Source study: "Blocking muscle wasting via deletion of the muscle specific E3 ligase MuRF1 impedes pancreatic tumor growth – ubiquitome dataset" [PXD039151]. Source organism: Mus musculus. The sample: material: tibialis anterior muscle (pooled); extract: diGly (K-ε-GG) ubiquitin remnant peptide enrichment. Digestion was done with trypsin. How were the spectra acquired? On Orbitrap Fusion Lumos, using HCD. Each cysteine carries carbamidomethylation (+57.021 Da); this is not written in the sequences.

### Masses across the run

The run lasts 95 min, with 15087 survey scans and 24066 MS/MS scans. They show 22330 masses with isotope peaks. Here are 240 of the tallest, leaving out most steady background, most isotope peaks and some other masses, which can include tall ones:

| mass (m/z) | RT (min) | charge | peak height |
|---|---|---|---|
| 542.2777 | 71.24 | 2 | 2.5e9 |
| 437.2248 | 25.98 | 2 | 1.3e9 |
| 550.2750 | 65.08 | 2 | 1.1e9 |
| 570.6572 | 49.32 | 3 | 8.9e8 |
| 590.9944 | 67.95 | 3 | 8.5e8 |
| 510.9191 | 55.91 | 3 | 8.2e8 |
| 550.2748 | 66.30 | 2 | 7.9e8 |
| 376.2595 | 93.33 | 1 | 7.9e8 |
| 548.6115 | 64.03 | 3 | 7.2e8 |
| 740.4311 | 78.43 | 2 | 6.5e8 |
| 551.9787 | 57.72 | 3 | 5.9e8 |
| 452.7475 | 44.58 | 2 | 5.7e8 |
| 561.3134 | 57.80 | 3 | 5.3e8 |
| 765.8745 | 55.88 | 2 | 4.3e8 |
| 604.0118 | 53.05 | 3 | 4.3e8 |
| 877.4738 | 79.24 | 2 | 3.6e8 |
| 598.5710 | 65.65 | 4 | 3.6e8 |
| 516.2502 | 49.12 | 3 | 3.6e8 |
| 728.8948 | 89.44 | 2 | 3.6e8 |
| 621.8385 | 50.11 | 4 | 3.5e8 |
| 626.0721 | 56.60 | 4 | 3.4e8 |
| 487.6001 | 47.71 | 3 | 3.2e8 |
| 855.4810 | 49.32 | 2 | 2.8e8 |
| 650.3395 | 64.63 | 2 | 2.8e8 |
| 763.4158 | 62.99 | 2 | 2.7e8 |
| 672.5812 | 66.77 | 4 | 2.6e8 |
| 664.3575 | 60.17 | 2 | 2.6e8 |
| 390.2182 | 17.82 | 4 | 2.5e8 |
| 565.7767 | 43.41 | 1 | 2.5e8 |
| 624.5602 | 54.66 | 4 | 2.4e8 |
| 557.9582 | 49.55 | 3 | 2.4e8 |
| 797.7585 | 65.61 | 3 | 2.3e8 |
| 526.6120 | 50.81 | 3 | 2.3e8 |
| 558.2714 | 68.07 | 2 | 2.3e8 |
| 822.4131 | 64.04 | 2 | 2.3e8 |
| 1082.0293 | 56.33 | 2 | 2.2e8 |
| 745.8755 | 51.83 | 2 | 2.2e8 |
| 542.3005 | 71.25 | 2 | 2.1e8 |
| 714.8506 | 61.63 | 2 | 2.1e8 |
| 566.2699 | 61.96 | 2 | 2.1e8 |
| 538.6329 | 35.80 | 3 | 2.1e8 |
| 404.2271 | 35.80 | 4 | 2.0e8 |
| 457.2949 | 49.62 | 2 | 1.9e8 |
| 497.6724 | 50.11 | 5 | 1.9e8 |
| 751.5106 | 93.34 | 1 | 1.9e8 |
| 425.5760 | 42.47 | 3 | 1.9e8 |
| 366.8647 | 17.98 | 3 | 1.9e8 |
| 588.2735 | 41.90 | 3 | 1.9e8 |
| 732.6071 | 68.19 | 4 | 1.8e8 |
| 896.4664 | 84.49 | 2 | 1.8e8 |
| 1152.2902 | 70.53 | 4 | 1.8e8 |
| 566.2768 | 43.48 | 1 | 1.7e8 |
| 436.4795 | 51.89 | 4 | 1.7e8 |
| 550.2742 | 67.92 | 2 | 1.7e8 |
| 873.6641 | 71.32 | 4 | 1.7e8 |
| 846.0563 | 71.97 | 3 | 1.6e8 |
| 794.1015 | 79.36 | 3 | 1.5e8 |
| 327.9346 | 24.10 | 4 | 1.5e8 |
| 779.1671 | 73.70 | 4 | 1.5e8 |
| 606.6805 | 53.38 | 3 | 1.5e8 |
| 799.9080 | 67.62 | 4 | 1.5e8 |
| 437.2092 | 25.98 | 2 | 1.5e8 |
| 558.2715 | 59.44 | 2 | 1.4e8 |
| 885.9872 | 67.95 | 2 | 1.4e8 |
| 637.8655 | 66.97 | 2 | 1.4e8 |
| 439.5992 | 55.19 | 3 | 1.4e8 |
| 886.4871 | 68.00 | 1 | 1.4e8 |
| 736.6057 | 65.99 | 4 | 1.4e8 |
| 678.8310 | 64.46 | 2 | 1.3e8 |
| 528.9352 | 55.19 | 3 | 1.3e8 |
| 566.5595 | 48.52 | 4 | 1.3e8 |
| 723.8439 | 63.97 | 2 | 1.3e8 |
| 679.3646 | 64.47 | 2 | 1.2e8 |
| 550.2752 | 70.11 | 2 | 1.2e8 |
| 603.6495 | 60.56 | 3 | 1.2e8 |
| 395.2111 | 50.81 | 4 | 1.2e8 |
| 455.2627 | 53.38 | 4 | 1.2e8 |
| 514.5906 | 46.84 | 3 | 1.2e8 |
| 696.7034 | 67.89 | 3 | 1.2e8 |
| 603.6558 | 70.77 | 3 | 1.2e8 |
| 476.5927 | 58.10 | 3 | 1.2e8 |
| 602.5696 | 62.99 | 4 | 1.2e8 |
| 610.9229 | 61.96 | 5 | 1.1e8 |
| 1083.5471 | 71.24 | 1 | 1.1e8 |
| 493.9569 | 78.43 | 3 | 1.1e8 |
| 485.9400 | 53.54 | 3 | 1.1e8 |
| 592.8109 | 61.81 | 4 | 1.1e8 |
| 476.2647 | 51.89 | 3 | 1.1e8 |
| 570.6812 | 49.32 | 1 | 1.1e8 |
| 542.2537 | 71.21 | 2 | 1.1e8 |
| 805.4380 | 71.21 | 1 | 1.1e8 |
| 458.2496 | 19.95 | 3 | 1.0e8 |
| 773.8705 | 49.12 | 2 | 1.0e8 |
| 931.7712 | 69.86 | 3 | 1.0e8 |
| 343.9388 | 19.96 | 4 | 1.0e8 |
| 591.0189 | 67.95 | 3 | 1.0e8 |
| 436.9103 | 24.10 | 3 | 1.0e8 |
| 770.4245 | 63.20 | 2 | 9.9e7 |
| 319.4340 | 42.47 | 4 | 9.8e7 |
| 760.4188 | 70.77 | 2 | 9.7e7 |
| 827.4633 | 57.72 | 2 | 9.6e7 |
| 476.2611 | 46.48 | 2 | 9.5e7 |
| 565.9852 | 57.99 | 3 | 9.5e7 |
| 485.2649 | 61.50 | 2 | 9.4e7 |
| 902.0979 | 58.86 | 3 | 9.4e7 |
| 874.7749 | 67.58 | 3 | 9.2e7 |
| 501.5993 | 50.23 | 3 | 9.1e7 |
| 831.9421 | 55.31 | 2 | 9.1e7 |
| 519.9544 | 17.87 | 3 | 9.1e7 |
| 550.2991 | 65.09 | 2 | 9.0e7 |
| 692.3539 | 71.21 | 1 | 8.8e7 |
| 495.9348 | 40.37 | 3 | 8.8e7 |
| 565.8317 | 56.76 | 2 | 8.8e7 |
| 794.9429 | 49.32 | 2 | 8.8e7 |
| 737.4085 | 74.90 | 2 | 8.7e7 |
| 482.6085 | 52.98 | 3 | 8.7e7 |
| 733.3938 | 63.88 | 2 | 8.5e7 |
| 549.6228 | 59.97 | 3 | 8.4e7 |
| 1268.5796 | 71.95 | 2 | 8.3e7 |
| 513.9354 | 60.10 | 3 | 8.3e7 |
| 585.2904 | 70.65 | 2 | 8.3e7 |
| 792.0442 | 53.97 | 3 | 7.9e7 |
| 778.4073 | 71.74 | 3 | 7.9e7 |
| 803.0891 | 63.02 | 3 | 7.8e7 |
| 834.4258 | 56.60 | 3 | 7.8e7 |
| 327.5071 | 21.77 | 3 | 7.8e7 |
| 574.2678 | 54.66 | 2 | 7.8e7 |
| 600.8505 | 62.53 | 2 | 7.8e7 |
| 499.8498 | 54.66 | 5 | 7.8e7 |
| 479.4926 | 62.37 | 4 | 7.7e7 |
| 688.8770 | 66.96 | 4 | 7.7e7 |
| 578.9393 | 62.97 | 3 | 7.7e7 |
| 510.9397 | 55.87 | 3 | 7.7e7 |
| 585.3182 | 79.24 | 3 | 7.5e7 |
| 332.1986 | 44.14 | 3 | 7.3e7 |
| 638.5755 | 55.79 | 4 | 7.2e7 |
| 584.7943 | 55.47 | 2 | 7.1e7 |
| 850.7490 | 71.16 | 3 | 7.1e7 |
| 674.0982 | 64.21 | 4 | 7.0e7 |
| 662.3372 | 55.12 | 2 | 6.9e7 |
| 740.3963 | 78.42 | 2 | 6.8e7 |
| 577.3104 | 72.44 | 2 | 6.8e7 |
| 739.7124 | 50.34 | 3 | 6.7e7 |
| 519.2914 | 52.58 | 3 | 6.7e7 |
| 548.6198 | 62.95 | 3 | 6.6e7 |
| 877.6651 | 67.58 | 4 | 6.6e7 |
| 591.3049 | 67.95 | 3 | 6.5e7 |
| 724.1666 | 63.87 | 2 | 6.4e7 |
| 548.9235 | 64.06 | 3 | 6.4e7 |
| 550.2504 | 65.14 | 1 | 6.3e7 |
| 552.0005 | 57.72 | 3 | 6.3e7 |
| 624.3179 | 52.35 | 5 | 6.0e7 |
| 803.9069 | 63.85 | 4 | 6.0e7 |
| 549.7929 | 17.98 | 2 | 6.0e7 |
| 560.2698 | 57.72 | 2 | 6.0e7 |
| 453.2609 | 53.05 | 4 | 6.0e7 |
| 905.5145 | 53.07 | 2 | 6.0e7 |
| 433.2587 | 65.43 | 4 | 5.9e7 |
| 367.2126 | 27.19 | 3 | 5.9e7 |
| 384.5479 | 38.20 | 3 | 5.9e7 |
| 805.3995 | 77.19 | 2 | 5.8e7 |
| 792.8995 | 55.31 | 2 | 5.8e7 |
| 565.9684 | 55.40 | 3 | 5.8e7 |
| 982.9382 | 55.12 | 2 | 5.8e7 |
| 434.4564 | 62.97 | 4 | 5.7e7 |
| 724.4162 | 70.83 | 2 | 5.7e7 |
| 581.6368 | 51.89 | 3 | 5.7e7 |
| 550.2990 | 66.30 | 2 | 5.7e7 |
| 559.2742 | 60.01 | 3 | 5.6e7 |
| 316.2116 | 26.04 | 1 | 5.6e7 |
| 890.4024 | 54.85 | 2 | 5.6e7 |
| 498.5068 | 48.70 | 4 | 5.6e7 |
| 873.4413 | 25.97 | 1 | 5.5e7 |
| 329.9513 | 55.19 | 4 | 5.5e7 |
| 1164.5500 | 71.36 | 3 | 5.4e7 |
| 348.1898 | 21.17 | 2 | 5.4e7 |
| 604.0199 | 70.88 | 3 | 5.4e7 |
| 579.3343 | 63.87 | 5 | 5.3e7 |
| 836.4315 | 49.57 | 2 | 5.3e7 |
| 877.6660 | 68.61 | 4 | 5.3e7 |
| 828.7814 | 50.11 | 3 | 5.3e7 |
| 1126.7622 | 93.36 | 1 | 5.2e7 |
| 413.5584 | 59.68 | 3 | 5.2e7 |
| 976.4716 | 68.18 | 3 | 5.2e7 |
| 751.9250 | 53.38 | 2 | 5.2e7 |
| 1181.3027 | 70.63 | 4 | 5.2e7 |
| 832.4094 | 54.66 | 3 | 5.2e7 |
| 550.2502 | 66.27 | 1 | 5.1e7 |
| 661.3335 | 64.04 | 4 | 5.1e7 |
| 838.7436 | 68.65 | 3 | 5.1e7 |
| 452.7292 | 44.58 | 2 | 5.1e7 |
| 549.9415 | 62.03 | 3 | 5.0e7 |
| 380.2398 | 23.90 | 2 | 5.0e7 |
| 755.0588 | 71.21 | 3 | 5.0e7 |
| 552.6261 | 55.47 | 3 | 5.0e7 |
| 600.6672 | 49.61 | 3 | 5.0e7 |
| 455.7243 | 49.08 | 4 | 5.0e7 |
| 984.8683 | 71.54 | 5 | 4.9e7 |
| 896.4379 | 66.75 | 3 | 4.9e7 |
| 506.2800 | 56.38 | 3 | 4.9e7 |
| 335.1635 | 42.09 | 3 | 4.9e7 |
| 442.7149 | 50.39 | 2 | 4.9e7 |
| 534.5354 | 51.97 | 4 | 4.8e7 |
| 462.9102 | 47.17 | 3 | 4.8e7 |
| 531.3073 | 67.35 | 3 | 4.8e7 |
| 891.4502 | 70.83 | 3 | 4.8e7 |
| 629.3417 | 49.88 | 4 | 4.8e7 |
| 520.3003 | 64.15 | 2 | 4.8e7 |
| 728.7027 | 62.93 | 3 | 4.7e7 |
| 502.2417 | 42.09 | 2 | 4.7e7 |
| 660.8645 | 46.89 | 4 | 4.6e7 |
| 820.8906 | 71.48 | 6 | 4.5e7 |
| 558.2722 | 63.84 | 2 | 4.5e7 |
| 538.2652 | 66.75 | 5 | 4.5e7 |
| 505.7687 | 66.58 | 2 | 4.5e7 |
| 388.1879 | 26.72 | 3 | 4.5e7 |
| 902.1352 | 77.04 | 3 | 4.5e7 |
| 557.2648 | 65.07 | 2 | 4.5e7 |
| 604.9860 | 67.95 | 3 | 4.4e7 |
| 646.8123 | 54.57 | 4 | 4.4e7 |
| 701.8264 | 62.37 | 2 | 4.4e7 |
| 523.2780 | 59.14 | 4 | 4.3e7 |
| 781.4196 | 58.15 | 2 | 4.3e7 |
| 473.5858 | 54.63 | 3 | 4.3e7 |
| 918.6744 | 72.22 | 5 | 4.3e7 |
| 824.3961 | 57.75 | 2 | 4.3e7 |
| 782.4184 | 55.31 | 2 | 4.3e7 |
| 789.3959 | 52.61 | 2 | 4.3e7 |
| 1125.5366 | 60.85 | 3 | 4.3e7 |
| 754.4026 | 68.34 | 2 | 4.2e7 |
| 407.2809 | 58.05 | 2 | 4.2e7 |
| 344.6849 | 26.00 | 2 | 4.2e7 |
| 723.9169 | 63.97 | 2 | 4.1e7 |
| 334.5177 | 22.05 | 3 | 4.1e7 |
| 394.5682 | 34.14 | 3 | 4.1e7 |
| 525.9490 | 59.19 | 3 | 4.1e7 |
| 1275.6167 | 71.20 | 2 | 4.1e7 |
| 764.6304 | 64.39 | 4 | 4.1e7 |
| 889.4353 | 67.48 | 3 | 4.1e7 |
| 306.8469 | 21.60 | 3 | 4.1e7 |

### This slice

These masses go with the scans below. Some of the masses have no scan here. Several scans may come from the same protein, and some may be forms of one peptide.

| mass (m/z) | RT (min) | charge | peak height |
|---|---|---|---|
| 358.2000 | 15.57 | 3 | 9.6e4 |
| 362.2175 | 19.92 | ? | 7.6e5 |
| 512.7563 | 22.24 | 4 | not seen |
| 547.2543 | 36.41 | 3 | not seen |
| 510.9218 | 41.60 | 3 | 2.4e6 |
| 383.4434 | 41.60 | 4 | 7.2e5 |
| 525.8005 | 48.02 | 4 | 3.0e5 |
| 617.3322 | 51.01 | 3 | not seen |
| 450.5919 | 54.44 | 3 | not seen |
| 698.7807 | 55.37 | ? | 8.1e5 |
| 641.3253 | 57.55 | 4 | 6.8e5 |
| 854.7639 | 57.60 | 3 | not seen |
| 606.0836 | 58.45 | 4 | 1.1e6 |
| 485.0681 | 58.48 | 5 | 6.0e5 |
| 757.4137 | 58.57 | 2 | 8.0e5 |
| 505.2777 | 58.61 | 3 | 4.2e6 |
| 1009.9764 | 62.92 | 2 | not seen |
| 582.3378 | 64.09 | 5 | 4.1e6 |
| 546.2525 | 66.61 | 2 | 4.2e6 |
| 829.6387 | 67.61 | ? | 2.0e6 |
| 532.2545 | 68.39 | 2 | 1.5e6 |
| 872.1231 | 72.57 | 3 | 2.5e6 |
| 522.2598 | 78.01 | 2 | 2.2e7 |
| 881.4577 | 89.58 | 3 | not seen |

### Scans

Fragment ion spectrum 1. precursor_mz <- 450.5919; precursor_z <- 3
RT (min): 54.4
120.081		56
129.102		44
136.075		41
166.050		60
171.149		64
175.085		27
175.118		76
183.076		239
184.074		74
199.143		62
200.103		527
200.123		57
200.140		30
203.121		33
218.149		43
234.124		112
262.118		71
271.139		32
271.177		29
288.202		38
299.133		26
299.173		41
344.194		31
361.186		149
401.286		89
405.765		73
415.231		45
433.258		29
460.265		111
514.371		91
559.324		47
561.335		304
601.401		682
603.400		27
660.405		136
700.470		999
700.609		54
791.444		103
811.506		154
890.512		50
Peak assignments: 218.149: y2, 561.335: y4, 660.405: y5, 791.444: y6, 890.512: y7, 262.118: b2, 361.186: b3, 559.324: b5, 129.102: y1-H2O, 200.140: y2-H2O, 234.124: a2, 415.231: int TK(+114.04)A, 120.081: imm F
Likeliest peptide: NFVVVMVTK(+114.04)AK 0.99
Protein: UV excision repair protein RAD23 homolog A (Rad23a, P54726)

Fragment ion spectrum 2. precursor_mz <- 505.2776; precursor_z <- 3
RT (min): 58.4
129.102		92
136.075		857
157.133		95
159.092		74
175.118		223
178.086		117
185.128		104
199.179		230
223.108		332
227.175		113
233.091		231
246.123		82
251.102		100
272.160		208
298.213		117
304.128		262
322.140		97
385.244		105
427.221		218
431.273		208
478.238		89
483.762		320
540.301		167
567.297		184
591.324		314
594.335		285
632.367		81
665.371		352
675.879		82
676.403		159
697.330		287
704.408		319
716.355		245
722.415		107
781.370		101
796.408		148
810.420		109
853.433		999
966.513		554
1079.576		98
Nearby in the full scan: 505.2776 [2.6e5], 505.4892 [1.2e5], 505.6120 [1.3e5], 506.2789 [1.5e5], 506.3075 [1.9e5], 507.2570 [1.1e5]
Peak assignments: 175.118: y1, 431.273: y4, 594.335: y5, 665.371: y6, 796.408: y7, 853.433: y8, 427.221: y8++, 966.513: y9, 483.762: y9++, 540.301: y10++, 632.367: y12++, 675.879: y13++, 251.102: b2, 322.140: b3, 233.091: b2-H2O, 304.128: b3-H2O, 223.108: a2, 157.133: int AL-CO, 185.128: int AL, 199.179: int LI-CO, 227.175: int LI, 272.160: int SAL, 298.213: int ALI, 385.244: int SALI, 136.075: imm Y
Likeliest peptide: YSALIIGMAYGAKR 0.99
Protein: ATP synthase F(0) complex subunit e, mitochondrial (Atp5me, Q06185)

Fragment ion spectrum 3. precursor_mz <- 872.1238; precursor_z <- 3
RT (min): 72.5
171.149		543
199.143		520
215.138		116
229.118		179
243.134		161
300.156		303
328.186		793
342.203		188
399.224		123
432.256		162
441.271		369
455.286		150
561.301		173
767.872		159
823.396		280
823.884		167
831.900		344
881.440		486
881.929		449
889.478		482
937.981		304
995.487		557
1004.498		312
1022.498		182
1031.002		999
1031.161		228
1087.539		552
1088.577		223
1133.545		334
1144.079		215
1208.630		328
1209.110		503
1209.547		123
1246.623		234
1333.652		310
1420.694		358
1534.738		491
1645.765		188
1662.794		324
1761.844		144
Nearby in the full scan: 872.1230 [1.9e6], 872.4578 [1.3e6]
Peak assignments: 432.256: y3, 561.301: y4, 889.478: y7, 1004.498: y8, 1133.545: y9, 1246.623: y10, 1333.652: y11, 1420.694: y12, 1534.738: y13, 767.872: y13++, 1662.794: y14, 831.900: y14++, 1761.844: y15, 881.440: y15++, 937.981: y16++, 995.487: y17++, 1031.002: y18++, 1087.539: y19++, 1144.079: y20++, 1208.630: y21++, 199.143: b2, 328.186: b3, 441.271: b4, 1645.765: y14-NH3, 823.396: y14-NH3++, 1022.498: y18-NH3++, 171.149: a2, 215.138: int EL-CO, 229.118: int VE, 243.134: int EL, 300.156: int LAD, 342.203: int VEL, 399.224: int ADIV, 455.286: int VELL
Likeliest peptide: VVELLADIVQNSSLEDSQIEKER 0.99
Protein: Cytochrome b-c1 complex subunit 1, mitochondrial (Uqcrc1, Q9CZ13)

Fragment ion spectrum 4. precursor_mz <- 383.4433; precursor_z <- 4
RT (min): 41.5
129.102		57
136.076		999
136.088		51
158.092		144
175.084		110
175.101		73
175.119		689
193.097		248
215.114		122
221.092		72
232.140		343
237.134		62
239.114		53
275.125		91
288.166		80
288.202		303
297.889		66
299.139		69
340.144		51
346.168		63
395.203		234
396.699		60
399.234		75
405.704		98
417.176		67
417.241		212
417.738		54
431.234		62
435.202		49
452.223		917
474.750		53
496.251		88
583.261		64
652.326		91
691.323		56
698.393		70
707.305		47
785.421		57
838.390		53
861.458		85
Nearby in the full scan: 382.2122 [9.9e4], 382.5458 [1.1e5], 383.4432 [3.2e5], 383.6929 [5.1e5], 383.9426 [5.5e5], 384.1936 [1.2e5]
Peak assignments: 175.119: y1, 232.140: y2, 395.203: y3, 452.223: y4, 583.261: y5, 698.393: b6, 861.458: b7, 431.234: b7++, 474.750: b8++, 158.092: y1-NH3, 215.114: y2-NH3, 435.202: y4-NH3, 193.097: int YG-CO, 221.092: int YG, 237.134: int HV, 136.076: imm Y
Likeliest peptide: KIHVYGYSMGYGR 0.99
Protein: 14 kDa phosphohistidine phosphatase (Phpt1, Q9DAK9)

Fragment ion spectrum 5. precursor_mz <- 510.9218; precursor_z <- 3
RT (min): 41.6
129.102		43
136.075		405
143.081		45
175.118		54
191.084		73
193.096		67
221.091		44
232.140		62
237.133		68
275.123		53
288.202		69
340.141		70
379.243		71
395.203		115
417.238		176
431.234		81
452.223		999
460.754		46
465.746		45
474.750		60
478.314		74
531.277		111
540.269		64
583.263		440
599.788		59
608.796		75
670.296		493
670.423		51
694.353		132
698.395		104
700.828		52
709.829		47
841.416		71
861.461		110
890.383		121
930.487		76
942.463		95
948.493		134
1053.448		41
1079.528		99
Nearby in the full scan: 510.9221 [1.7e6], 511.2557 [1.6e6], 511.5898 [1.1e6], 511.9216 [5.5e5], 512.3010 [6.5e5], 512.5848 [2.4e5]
The same neutral mass as scan 4, in a different charge state and at about the same time. Recurring here: that scan's b7, b7++, b8++, y1, y2, y3, y4 and y5.
Peak assignments: 175.118: y1, 232.140: y2, 395.203: y3, 452.223: y4, 583.263: y5, 670.296: y6, 890.383: y8, 1053.448: y9, 379.243: b3, 478.314: b4, 698.395: b6, 861.461: b7, 431.234: b7++, 948.493: b8, 474.750: b8++, 1079.528: b9, 540.269: b9++, 930.487: b8-H2O, 465.746: b8-H2O++, 193.096: int YG-CO, 221.091: int YG, 237.133: int HV, 136.075: imm Y
Likeliest peptide: KIHVYGYSMGYGR 0.99
Protein: 14 kDa phosphohistidine phosphatase (Phpt1, Q9DAK9)

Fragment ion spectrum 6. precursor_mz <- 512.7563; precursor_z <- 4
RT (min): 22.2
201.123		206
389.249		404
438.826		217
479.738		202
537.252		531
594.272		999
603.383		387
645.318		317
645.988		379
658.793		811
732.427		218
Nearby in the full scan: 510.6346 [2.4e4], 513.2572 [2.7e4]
Peak assignments: 389.249: y2, 603.383: y4, 732.427: y5, 479.738: b9++, 537.252: b10++, 594.272: b11++, 658.793: b12++
Likeliest peptide: RGETSGRVDDNEETIK(+114.04)K 0.85
Protein: Adenylate kinase isoenzyme 1 (Ak1, Q9R0Y5)

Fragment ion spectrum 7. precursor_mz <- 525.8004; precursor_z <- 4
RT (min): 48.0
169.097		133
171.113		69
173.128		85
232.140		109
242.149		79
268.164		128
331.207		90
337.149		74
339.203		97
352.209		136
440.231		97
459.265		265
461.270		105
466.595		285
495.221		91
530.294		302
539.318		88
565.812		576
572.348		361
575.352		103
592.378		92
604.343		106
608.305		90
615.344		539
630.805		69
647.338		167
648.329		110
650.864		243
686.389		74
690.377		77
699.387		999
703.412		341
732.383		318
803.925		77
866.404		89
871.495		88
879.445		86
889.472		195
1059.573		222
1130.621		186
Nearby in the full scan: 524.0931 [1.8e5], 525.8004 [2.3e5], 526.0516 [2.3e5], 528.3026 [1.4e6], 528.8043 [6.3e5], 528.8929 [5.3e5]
Peak assignments: 461.270: y4, 647.338: y6, 889.472: y7, 1059.573: y9, 530.294: y9++, 1130.621: y10, 565.812: y10++, 615.344: y11++, 650.864: y12++, 699.387: y13++, 466.595: y13+++, 575.352: b5, 703.412: b6, 352.209: b6++, 871.495: b8, 690.377: y13-H2O++, 686.389: b6-NH3, 169.097: int PA, 171.113: int AV, 242.149: int AVA, 268.164: int PAV, 339.203: int PAVA
Likeliest peptide: VKISFQPAVAGIK(+114.04)ADKADK 0.98
Protein: Integral membrane protein 2C (Itm2c, Q91VK4)

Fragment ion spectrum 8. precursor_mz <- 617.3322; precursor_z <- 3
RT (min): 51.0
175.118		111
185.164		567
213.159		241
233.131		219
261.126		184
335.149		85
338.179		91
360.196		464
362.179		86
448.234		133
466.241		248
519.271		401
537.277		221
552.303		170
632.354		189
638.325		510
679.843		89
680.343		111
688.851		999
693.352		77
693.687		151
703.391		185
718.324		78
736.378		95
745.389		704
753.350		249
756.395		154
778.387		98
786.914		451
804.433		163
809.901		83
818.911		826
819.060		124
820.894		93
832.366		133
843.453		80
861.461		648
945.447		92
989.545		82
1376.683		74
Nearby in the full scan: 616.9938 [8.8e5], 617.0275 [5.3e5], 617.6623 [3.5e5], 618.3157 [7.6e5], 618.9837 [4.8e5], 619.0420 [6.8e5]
Peak assignments: 175.118: y1, 335.149: y2, 552.303: y7++, 861.461: b9, 989.545: b10
Likeliest peptide: GGTSFLALNKQRK(+114.04)CR 0.50; or GGTSFLALNK(+114.04)QRKCR 0.20
Protein: Patched domain-containing protein 4 (Ptchd4, Q9CXL4), if the peptide is right
Probable co-eluting peptide: YGMHTLEISKCDFEDTAQYR [z=4] - 466.241: y3, 537.277: y4, 638.325: y5, 753.350: y6, 832.366: b7, 945.447: b8

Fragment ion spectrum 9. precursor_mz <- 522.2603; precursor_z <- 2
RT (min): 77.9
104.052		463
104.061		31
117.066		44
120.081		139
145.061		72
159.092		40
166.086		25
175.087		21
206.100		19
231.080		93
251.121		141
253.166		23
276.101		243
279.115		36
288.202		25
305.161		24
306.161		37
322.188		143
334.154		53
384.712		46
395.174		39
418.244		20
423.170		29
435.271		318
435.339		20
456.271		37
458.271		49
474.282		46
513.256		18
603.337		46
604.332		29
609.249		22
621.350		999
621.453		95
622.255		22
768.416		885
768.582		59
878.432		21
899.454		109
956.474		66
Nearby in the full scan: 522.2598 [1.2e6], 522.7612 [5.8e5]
Peak assignments: 166.086: y1, 322.188: y2, 435.271: y3, 621.350: y4, 768.416: y5, 384.712: y5++, 899.454: y6, 956.474: y7, 145.061: b2, 276.101: b3, 423.170: b4, 609.249: b5, 878.432: b7, 305.161: y2-NH3, 418.244: y3-NH3, 603.337: y4-H2O, 117.066: a2, 395.174: a4, 513.256: precursor-H2O++, 251.121: int MF-CO, 279.115: int MF, 306.161: int FW-CO, 334.154: int FW, 456.271: int WLR, 104.052: imm M, 120.081: imm F, 159.092: imm W
Likeliest peptide: SGMFWLRF 0.99
Protein: Cytochrome b-c1 complex subunit 1, mitochondrial (Uqcrc1, Q9CZ13)

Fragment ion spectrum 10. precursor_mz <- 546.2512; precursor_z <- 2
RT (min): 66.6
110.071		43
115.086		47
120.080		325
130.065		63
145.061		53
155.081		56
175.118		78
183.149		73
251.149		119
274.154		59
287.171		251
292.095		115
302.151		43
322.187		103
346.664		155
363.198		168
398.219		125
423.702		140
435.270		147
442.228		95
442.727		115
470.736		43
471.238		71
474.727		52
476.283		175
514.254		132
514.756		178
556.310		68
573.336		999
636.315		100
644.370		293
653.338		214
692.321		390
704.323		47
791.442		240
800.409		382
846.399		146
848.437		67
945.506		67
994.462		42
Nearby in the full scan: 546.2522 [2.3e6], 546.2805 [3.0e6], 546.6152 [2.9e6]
Compared with scan 9, this peptide measures about 47.98 Da heavier. Recurring here: scan 9's b2, y2 and y3.
Peak assignments: 322.187: y2, 435.270: y3, 653.338: y4, 800.409: y5, 145.061: b2, 292.095: b3, 636.315: y4-NH3, 514.254: precursor-CH4SO++, 120.080: imm F
Likeliest peptide: SGM(+15.99)FW(+31.99)LRF 0.90
Protein: Cytochrome b-c1 complex subunit 1, mitochondrial (Uqcrc1, Q9CZ13)

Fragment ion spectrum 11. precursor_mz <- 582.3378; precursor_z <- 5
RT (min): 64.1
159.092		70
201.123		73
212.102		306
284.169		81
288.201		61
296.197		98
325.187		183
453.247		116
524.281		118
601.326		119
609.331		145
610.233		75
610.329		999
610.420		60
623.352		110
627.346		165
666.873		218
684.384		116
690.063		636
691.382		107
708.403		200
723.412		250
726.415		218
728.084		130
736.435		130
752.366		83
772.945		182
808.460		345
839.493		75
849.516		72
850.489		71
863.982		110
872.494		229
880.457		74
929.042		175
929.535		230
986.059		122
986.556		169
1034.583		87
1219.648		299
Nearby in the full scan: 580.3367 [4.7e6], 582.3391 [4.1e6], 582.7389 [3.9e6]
Peak assignments: 284.169: y2, 752.366: y6, 880.457: y7, 1219.648: y9, 610.329: y9++, 666.873: y10++, 723.412: y11++, 772.945: y12++, 808.460: y13++, 872.494: y14++, 929.042: y15++, 986.059: y16++, 1034.583: y17++, 690.063: y17+++, 201.123: b2, 627.346: b7, 726.415: b8, 839.493: b9, 601.326: y9-H2O++, 863.982: y14-NH3++, 296.197: b3-H2O, 609.331: b7-H2O, 708.403: b8-H2O, 212.102: int PN, 325.187: int LPN, 453.247: int PNIQ, 524.281: int PNIQA, 623.352: int PNIQAV, 986.556: y16++ isotope
Likeliest peptide: VTIAQGGVLPNIQAVLLPK(+114.04)KTETHHK at M+1 0.95; or VTIAQGGVLPNIQAVLLPKK(+114.04)TETHHK at M+1 0.05
Protein: Histone H2A type 1-K (H2ac15, Q8CGP7)

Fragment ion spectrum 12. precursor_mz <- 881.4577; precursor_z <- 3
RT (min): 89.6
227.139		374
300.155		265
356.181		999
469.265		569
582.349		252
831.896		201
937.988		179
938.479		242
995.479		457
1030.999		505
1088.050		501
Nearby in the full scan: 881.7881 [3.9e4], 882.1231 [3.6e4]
Peak assignments: 831.896: y14++, 937.988: y16++, 995.479: y17++, 1030.999: y18++, 227.139: b2, 356.181: b3, 469.265: b4, 582.349: b5, 300.155: int LAD
Likeliest peptide: (+27.99)-VVELLADIVQNSSLEDSQIEKER 0.40
Protein: Cytochrome b-c1 complex subunit 1, mitochondrial (Uqcrc1, Q9CZ13), if the peptide is right

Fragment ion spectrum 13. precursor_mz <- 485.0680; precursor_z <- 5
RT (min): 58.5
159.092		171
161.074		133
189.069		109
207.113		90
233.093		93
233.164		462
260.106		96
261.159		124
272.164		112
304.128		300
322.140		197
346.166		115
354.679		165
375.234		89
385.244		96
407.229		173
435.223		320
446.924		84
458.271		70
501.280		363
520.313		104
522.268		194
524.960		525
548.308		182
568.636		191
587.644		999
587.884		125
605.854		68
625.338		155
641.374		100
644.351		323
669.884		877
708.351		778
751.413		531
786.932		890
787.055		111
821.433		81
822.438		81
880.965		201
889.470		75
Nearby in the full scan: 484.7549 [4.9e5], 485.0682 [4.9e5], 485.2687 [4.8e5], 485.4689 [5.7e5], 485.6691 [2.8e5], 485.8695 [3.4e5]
Peak assignments: 605.854: y9++, 641.374: y10++, 669.884: y11++, 446.924: y11+++, 751.413: y12++, 501.280: y12+++, 786.932: y13++, 524.960: y13+++, 568.636: y14+++, 880.965: y15++, 587.644: y15+++, 625.338: y16+++, 322.140: b3, 435.223: b4, 548.308: b5, 233.093: b2-H2O, 304.128: b3-H2O, 821.433: b15-NH3++, 407.229: a4, 520.313: a5, 161.074: int GM-CO, 189.069: int GM, 260.106: int GMA, 385.244: int SALI
Likeliest peptide: YSALIIGMAYGAKRYSYLKPR 0.99
Protein: ATP synthase F(0) complex subunit e, mitochondrial (Atp5me, Q06185)

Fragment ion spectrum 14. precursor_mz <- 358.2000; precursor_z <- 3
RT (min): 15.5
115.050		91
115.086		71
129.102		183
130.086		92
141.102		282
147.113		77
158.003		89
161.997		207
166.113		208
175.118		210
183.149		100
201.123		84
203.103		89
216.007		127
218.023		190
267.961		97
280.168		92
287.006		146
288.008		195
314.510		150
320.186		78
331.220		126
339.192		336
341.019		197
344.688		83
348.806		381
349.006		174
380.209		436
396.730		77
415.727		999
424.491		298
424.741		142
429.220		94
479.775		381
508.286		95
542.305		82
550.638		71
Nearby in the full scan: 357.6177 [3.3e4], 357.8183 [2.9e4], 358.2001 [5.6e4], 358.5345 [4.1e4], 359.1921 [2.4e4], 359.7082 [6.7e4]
Peak assignments: 175.118: y1, 331.220: y2, 166.113: y2++, 280.168: y4++, 344.688: y5++, 380.209: y6++, 415.727: y7++, 429.220: y3-NH3, 542.305: y4-NH3
Likeliest peptide: K(+114.04)AAELDRR 0.99
Protein: Secretory carrier-associated membrane protein 1 (Scamp1, Q8K021)

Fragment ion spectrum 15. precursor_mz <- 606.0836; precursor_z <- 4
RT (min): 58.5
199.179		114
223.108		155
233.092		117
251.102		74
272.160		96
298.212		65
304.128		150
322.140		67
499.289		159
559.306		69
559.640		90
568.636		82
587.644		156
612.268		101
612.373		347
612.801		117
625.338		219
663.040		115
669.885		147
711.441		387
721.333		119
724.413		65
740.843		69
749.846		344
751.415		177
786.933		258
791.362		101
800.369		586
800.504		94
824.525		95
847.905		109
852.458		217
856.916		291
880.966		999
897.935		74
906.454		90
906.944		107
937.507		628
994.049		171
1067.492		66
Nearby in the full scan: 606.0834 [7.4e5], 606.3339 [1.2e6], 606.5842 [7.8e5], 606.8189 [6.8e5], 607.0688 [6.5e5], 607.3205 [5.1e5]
The same neutral mass as scan 13, at another charge and at about the same time. Recurring here: scan 13's b3, y11++, y12++, y13++, y14+++, y15++, y15+++ and y16+++.
Peak assignments: 669.885: y11++, 751.415: y12++, 786.933: y13++, 852.458: y14++, 568.636: y14+++, 880.966: y15++, 587.644: y15+++, 937.507: y16++, 625.338: y16+++, 994.049: y17++, 663.040: y17+++, 724.413: y19+++, 251.102: b2, 322.140: b3, 233.092: b2-H2O, 304.128: b3-H2O, 223.108: a2, 272.160: int SAL, 298.212: int ALI
Likeliest peptide: YSALIIGMAYGAKRYSYLKPR 0.90
Protein: ATP synthase F(0) complex subunit e, mitochondrial (Atp5me, Q06185)

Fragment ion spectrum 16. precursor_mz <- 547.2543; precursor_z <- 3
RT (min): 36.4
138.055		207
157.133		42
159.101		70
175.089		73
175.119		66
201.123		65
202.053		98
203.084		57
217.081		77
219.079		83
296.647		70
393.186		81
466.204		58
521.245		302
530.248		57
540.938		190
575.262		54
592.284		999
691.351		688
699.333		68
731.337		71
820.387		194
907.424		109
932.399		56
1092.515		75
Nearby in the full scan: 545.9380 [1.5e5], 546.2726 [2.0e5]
Peak assignments: 175.119: y1, 296.647: y5++, 592.284: b4, 203.084: y3-NH3++, 575.262: y5-NH3
Likeliest peptide: K(+114.04)DSFQNVDGLCSR 0.90
Protein: Fanconi anemia group J protein homolog (Brip1, Q5SXJ3)

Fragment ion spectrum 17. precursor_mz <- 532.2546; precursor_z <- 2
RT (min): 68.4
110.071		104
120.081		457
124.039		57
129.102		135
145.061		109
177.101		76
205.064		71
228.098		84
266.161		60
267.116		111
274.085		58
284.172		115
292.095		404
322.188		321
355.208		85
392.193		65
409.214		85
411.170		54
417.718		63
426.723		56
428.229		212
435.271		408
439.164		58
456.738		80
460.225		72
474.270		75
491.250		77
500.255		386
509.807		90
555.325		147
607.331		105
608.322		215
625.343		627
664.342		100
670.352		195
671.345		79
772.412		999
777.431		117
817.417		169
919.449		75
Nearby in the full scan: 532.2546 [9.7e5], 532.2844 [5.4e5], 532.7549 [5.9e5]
Compared with scan 9, the neutral mass is about 19.99 Da heavier. Recurring here: that scan's b2, y2 and y3. Shifted by that mass: scan 9's y6 to 919.449.
Peak assignments: 322.188: y2, 435.271: y3, 625.343: y4, 772.412: y5, 919.449: y6, 460.225: y6++, 145.061: b2, 292.095: b3, 439.164: b4, 607.331: y4-H2O, 608.322: y4-NH3, 428.229: y6-CH4SO++, 228.098: b3-CH4SO, 274.085: b3-H2O, 411.170: a4, 500.255: precursor-CH4SO++, 205.064: int GM(+15.99), 120.081: imm F
Likeliest peptide: SGM(+15.99)FW(+3.99)LRF 0.90
Protein: Cytochrome b-c1 complex subunit 1, mitochondrial (Uqcrc1, Q9CZ13)

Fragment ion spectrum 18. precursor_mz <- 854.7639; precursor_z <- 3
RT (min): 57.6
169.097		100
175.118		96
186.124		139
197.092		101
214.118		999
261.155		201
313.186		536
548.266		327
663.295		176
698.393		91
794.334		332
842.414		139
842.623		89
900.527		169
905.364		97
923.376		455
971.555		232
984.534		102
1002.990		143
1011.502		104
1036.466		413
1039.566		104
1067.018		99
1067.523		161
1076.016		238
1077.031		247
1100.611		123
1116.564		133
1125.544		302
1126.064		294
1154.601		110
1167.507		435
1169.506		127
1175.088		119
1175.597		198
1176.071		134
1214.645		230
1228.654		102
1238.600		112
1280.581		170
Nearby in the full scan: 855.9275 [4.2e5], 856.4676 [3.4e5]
Peak assignments: 261.155: y2, 548.266: y5, 663.295: y6, 794.334: y7, 923.376: y8, 1036.466: y9, 1167.507: y10, 1280.581: y11, 1011.502: y17++, 1076.016: y18++, 1125.544: y19++, 1175.088: y20++, 214.118: b2, 313.186: b3, 1039.566: b9, 1154.601: b10, 698.393: b12++, 905.364: y8-H2O, 1002.990: y17-NH3++, 1067.018: y18-H2O++, 197.092: b2-NH3, 186.124: a2, 1067.523: y18-H2O++ isotope, 1175.597: y20++ isotope
Likeliest peptide: VNVVEQEKIDKLMIEMDGTENK 0.99
Protein: Alpha-enolase (Eno1, P17182)

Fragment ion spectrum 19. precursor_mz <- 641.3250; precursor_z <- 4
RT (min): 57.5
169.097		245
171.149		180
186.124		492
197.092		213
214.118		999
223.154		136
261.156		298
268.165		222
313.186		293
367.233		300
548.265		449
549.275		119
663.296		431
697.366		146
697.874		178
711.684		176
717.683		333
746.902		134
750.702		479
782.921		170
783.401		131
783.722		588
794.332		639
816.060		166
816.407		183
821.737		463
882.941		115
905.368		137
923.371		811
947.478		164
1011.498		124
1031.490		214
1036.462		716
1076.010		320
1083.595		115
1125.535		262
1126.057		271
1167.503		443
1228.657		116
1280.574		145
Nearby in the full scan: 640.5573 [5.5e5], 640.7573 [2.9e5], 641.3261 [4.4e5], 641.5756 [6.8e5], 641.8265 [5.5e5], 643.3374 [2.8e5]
Same neutral mass as scan 18, in a different charge state and at about the same time. Shared peaks include scan 18's y7, y8, y9, y10, y11, y17++, y18++ and y19++.
Peak assignments: 261.156: y2, 548.265: y5, 663.296: y6, 794.332: y7, 923.371: y8, 1036.462: y9, 1167.503: y10, 1280.574: y11, 882.941: y15++, 947.478: y16++, 1011.498: y17++, 1076.010: y18++, 717.683: y18+++, 1125.535: y19++, 750.702: y19+++, 783.722: y20+++, 821.737: y21+++, 214.118: b2, 313.186: b3, 905.368: y8-H2O, 197.092: b2-NH3, 186.124: a2
Likeliest peptide: VNVVEQEKIDKLMIEMDGTENK 0.99
Protein: Alpha-enolase (Eno1, P17182)

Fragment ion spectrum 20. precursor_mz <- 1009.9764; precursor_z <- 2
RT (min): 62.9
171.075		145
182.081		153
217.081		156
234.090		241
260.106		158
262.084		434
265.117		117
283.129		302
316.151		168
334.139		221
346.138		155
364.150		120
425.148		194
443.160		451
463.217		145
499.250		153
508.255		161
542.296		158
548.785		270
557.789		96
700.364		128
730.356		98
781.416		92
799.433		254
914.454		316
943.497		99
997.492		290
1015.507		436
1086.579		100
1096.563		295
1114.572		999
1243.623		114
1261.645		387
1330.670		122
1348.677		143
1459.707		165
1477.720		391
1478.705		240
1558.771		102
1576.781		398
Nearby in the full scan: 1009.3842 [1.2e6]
Peak assignments: 182.081: y1, 283.129: y2, 443.160: y3, 542.296: b5, 700.364: b7, 799.433: b8, 914.454: b9, 1015.507: b10, 508.255: b10++, 1114.572: b11, 557.789: b11++, 1261.645: b12, 1348.677: b13, 1477.720: b14, 1576.781: b15, 265.117: y2-H2O, 425.148: y3-H2O, 781.416: b8-H2O, 997.492: b10-H2O, 499.250: b10-H2O++, 1096.563: b11-H2O, 548.785: b11-H2O++, 1243.623: b12-H2O, 1330.670: b13-H2O, 1459.707: b14-H2O, 730.356: b14-H2O++, 1558.771: b15-H2O, 1086.579: a11, 217.081: int DT, 234.090: int CT-CO, 260.106: int VC, 262.084: int CT, 316.151: int TVD, 346.138: int FSE-H2O, 364.150: int FSE, 463.217: int DTVF
Likeliest peptide: KVNAEGTVDTVFSEVCTY 0.99
Protein: Adenylate kinase isoenzyme 1 (Ak1, Q9R0Y5)

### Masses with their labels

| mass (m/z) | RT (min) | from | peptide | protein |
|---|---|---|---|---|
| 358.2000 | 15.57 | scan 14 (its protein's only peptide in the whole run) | K(+114.04)AAELDRR | Scamp1 (rests on one peptide) |
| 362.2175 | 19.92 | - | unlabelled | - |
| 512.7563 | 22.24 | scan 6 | RGETSGRVDDNEETIK(+114.04)K | Ak1 |
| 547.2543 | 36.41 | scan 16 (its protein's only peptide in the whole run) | K(+114.04)DSFQNVDGLCSR | Brip1 (rests on one peptide) |
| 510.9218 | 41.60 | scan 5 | KIHVYGYSMGYGR | Phpt1 |
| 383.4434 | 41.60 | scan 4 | KIHVYGYSMGYGR | Phpt1 |
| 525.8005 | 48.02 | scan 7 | VKISFQPAVAGIK(+114.04)ADKADK | Itm2c |
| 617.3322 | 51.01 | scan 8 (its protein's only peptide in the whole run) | GGTSFLALNKQRK(+114.04)CR (uncertain) | Ptchd4, if the peptide is right (rests on one peptide) |
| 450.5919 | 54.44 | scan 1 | NFVVVMVTK(+114.04)AK | Rad23a |
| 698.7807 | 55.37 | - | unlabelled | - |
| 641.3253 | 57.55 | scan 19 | VNVVEQEKIDKLMIEMDGTENK | Eno1 |
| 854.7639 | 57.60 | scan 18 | VNVVEQEKIDKLMIEMDGTENK | Eno1 |
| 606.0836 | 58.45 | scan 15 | YSALIIGMAYGAKRYSYLKPR | Atp5me |
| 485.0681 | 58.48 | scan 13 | YSALIIGMAYGAKRYSYLKPR | Atp5me |
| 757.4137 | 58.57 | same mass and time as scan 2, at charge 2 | YSALIIGMAYGAKR | Atp5me |
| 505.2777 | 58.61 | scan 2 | YSALIIGMAYGAKR | Atp5me |
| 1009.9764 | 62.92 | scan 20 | KVNAEGTVDTVFSEVCTY | Ak1 |
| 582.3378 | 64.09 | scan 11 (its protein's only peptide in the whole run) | VTIAQGGVLPNIQAVLLPK(+114.04)KTETHHK at M+1 (site uncertain) | H2ac15 (rests on one peptide) |
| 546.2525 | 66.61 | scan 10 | SGM(+15.99)FW(+31.99)LRF | Uqcrc1 |
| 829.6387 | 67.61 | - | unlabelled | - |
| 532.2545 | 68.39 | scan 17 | SGM(+15.99)FW(+3.99)LRF | Uqcrc1 |
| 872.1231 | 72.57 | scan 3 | VVELLADIVQNSSLEDSQIEKER | Uqcrc1 |
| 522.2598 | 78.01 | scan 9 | SGMFWLRF | Uqcrc1 |
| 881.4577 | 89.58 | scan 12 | (+27.99)-VVELLADIVQNSSLEDSQIEKER (only a guess) | Uqcrc1, if the peptide is right |

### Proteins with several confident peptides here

- Scans 2, 13 and 15: 2 peptides of ATP synthase F(0) complex subunit e, mitochondrial (Atp5me, Q06185). These scans cover residues 16-36 of its 71 residues.
- Scans 3, 9, 10 and 17: 2 peptides of Cytochrome b-c1 complex subunit 1, mitochondrial (Uqcrc1, Q9CZ13). These scans cover residues 143-165 and 473-480 of its 480 residues. Scan 12 may belong here too.
- Scans 6 and 20: 2 peptides of Adenylate kinase isoenzyme 1 (Ak1, Q9R0Y5). These scans cover residues 132-148 and 172-189 of its 194 residues.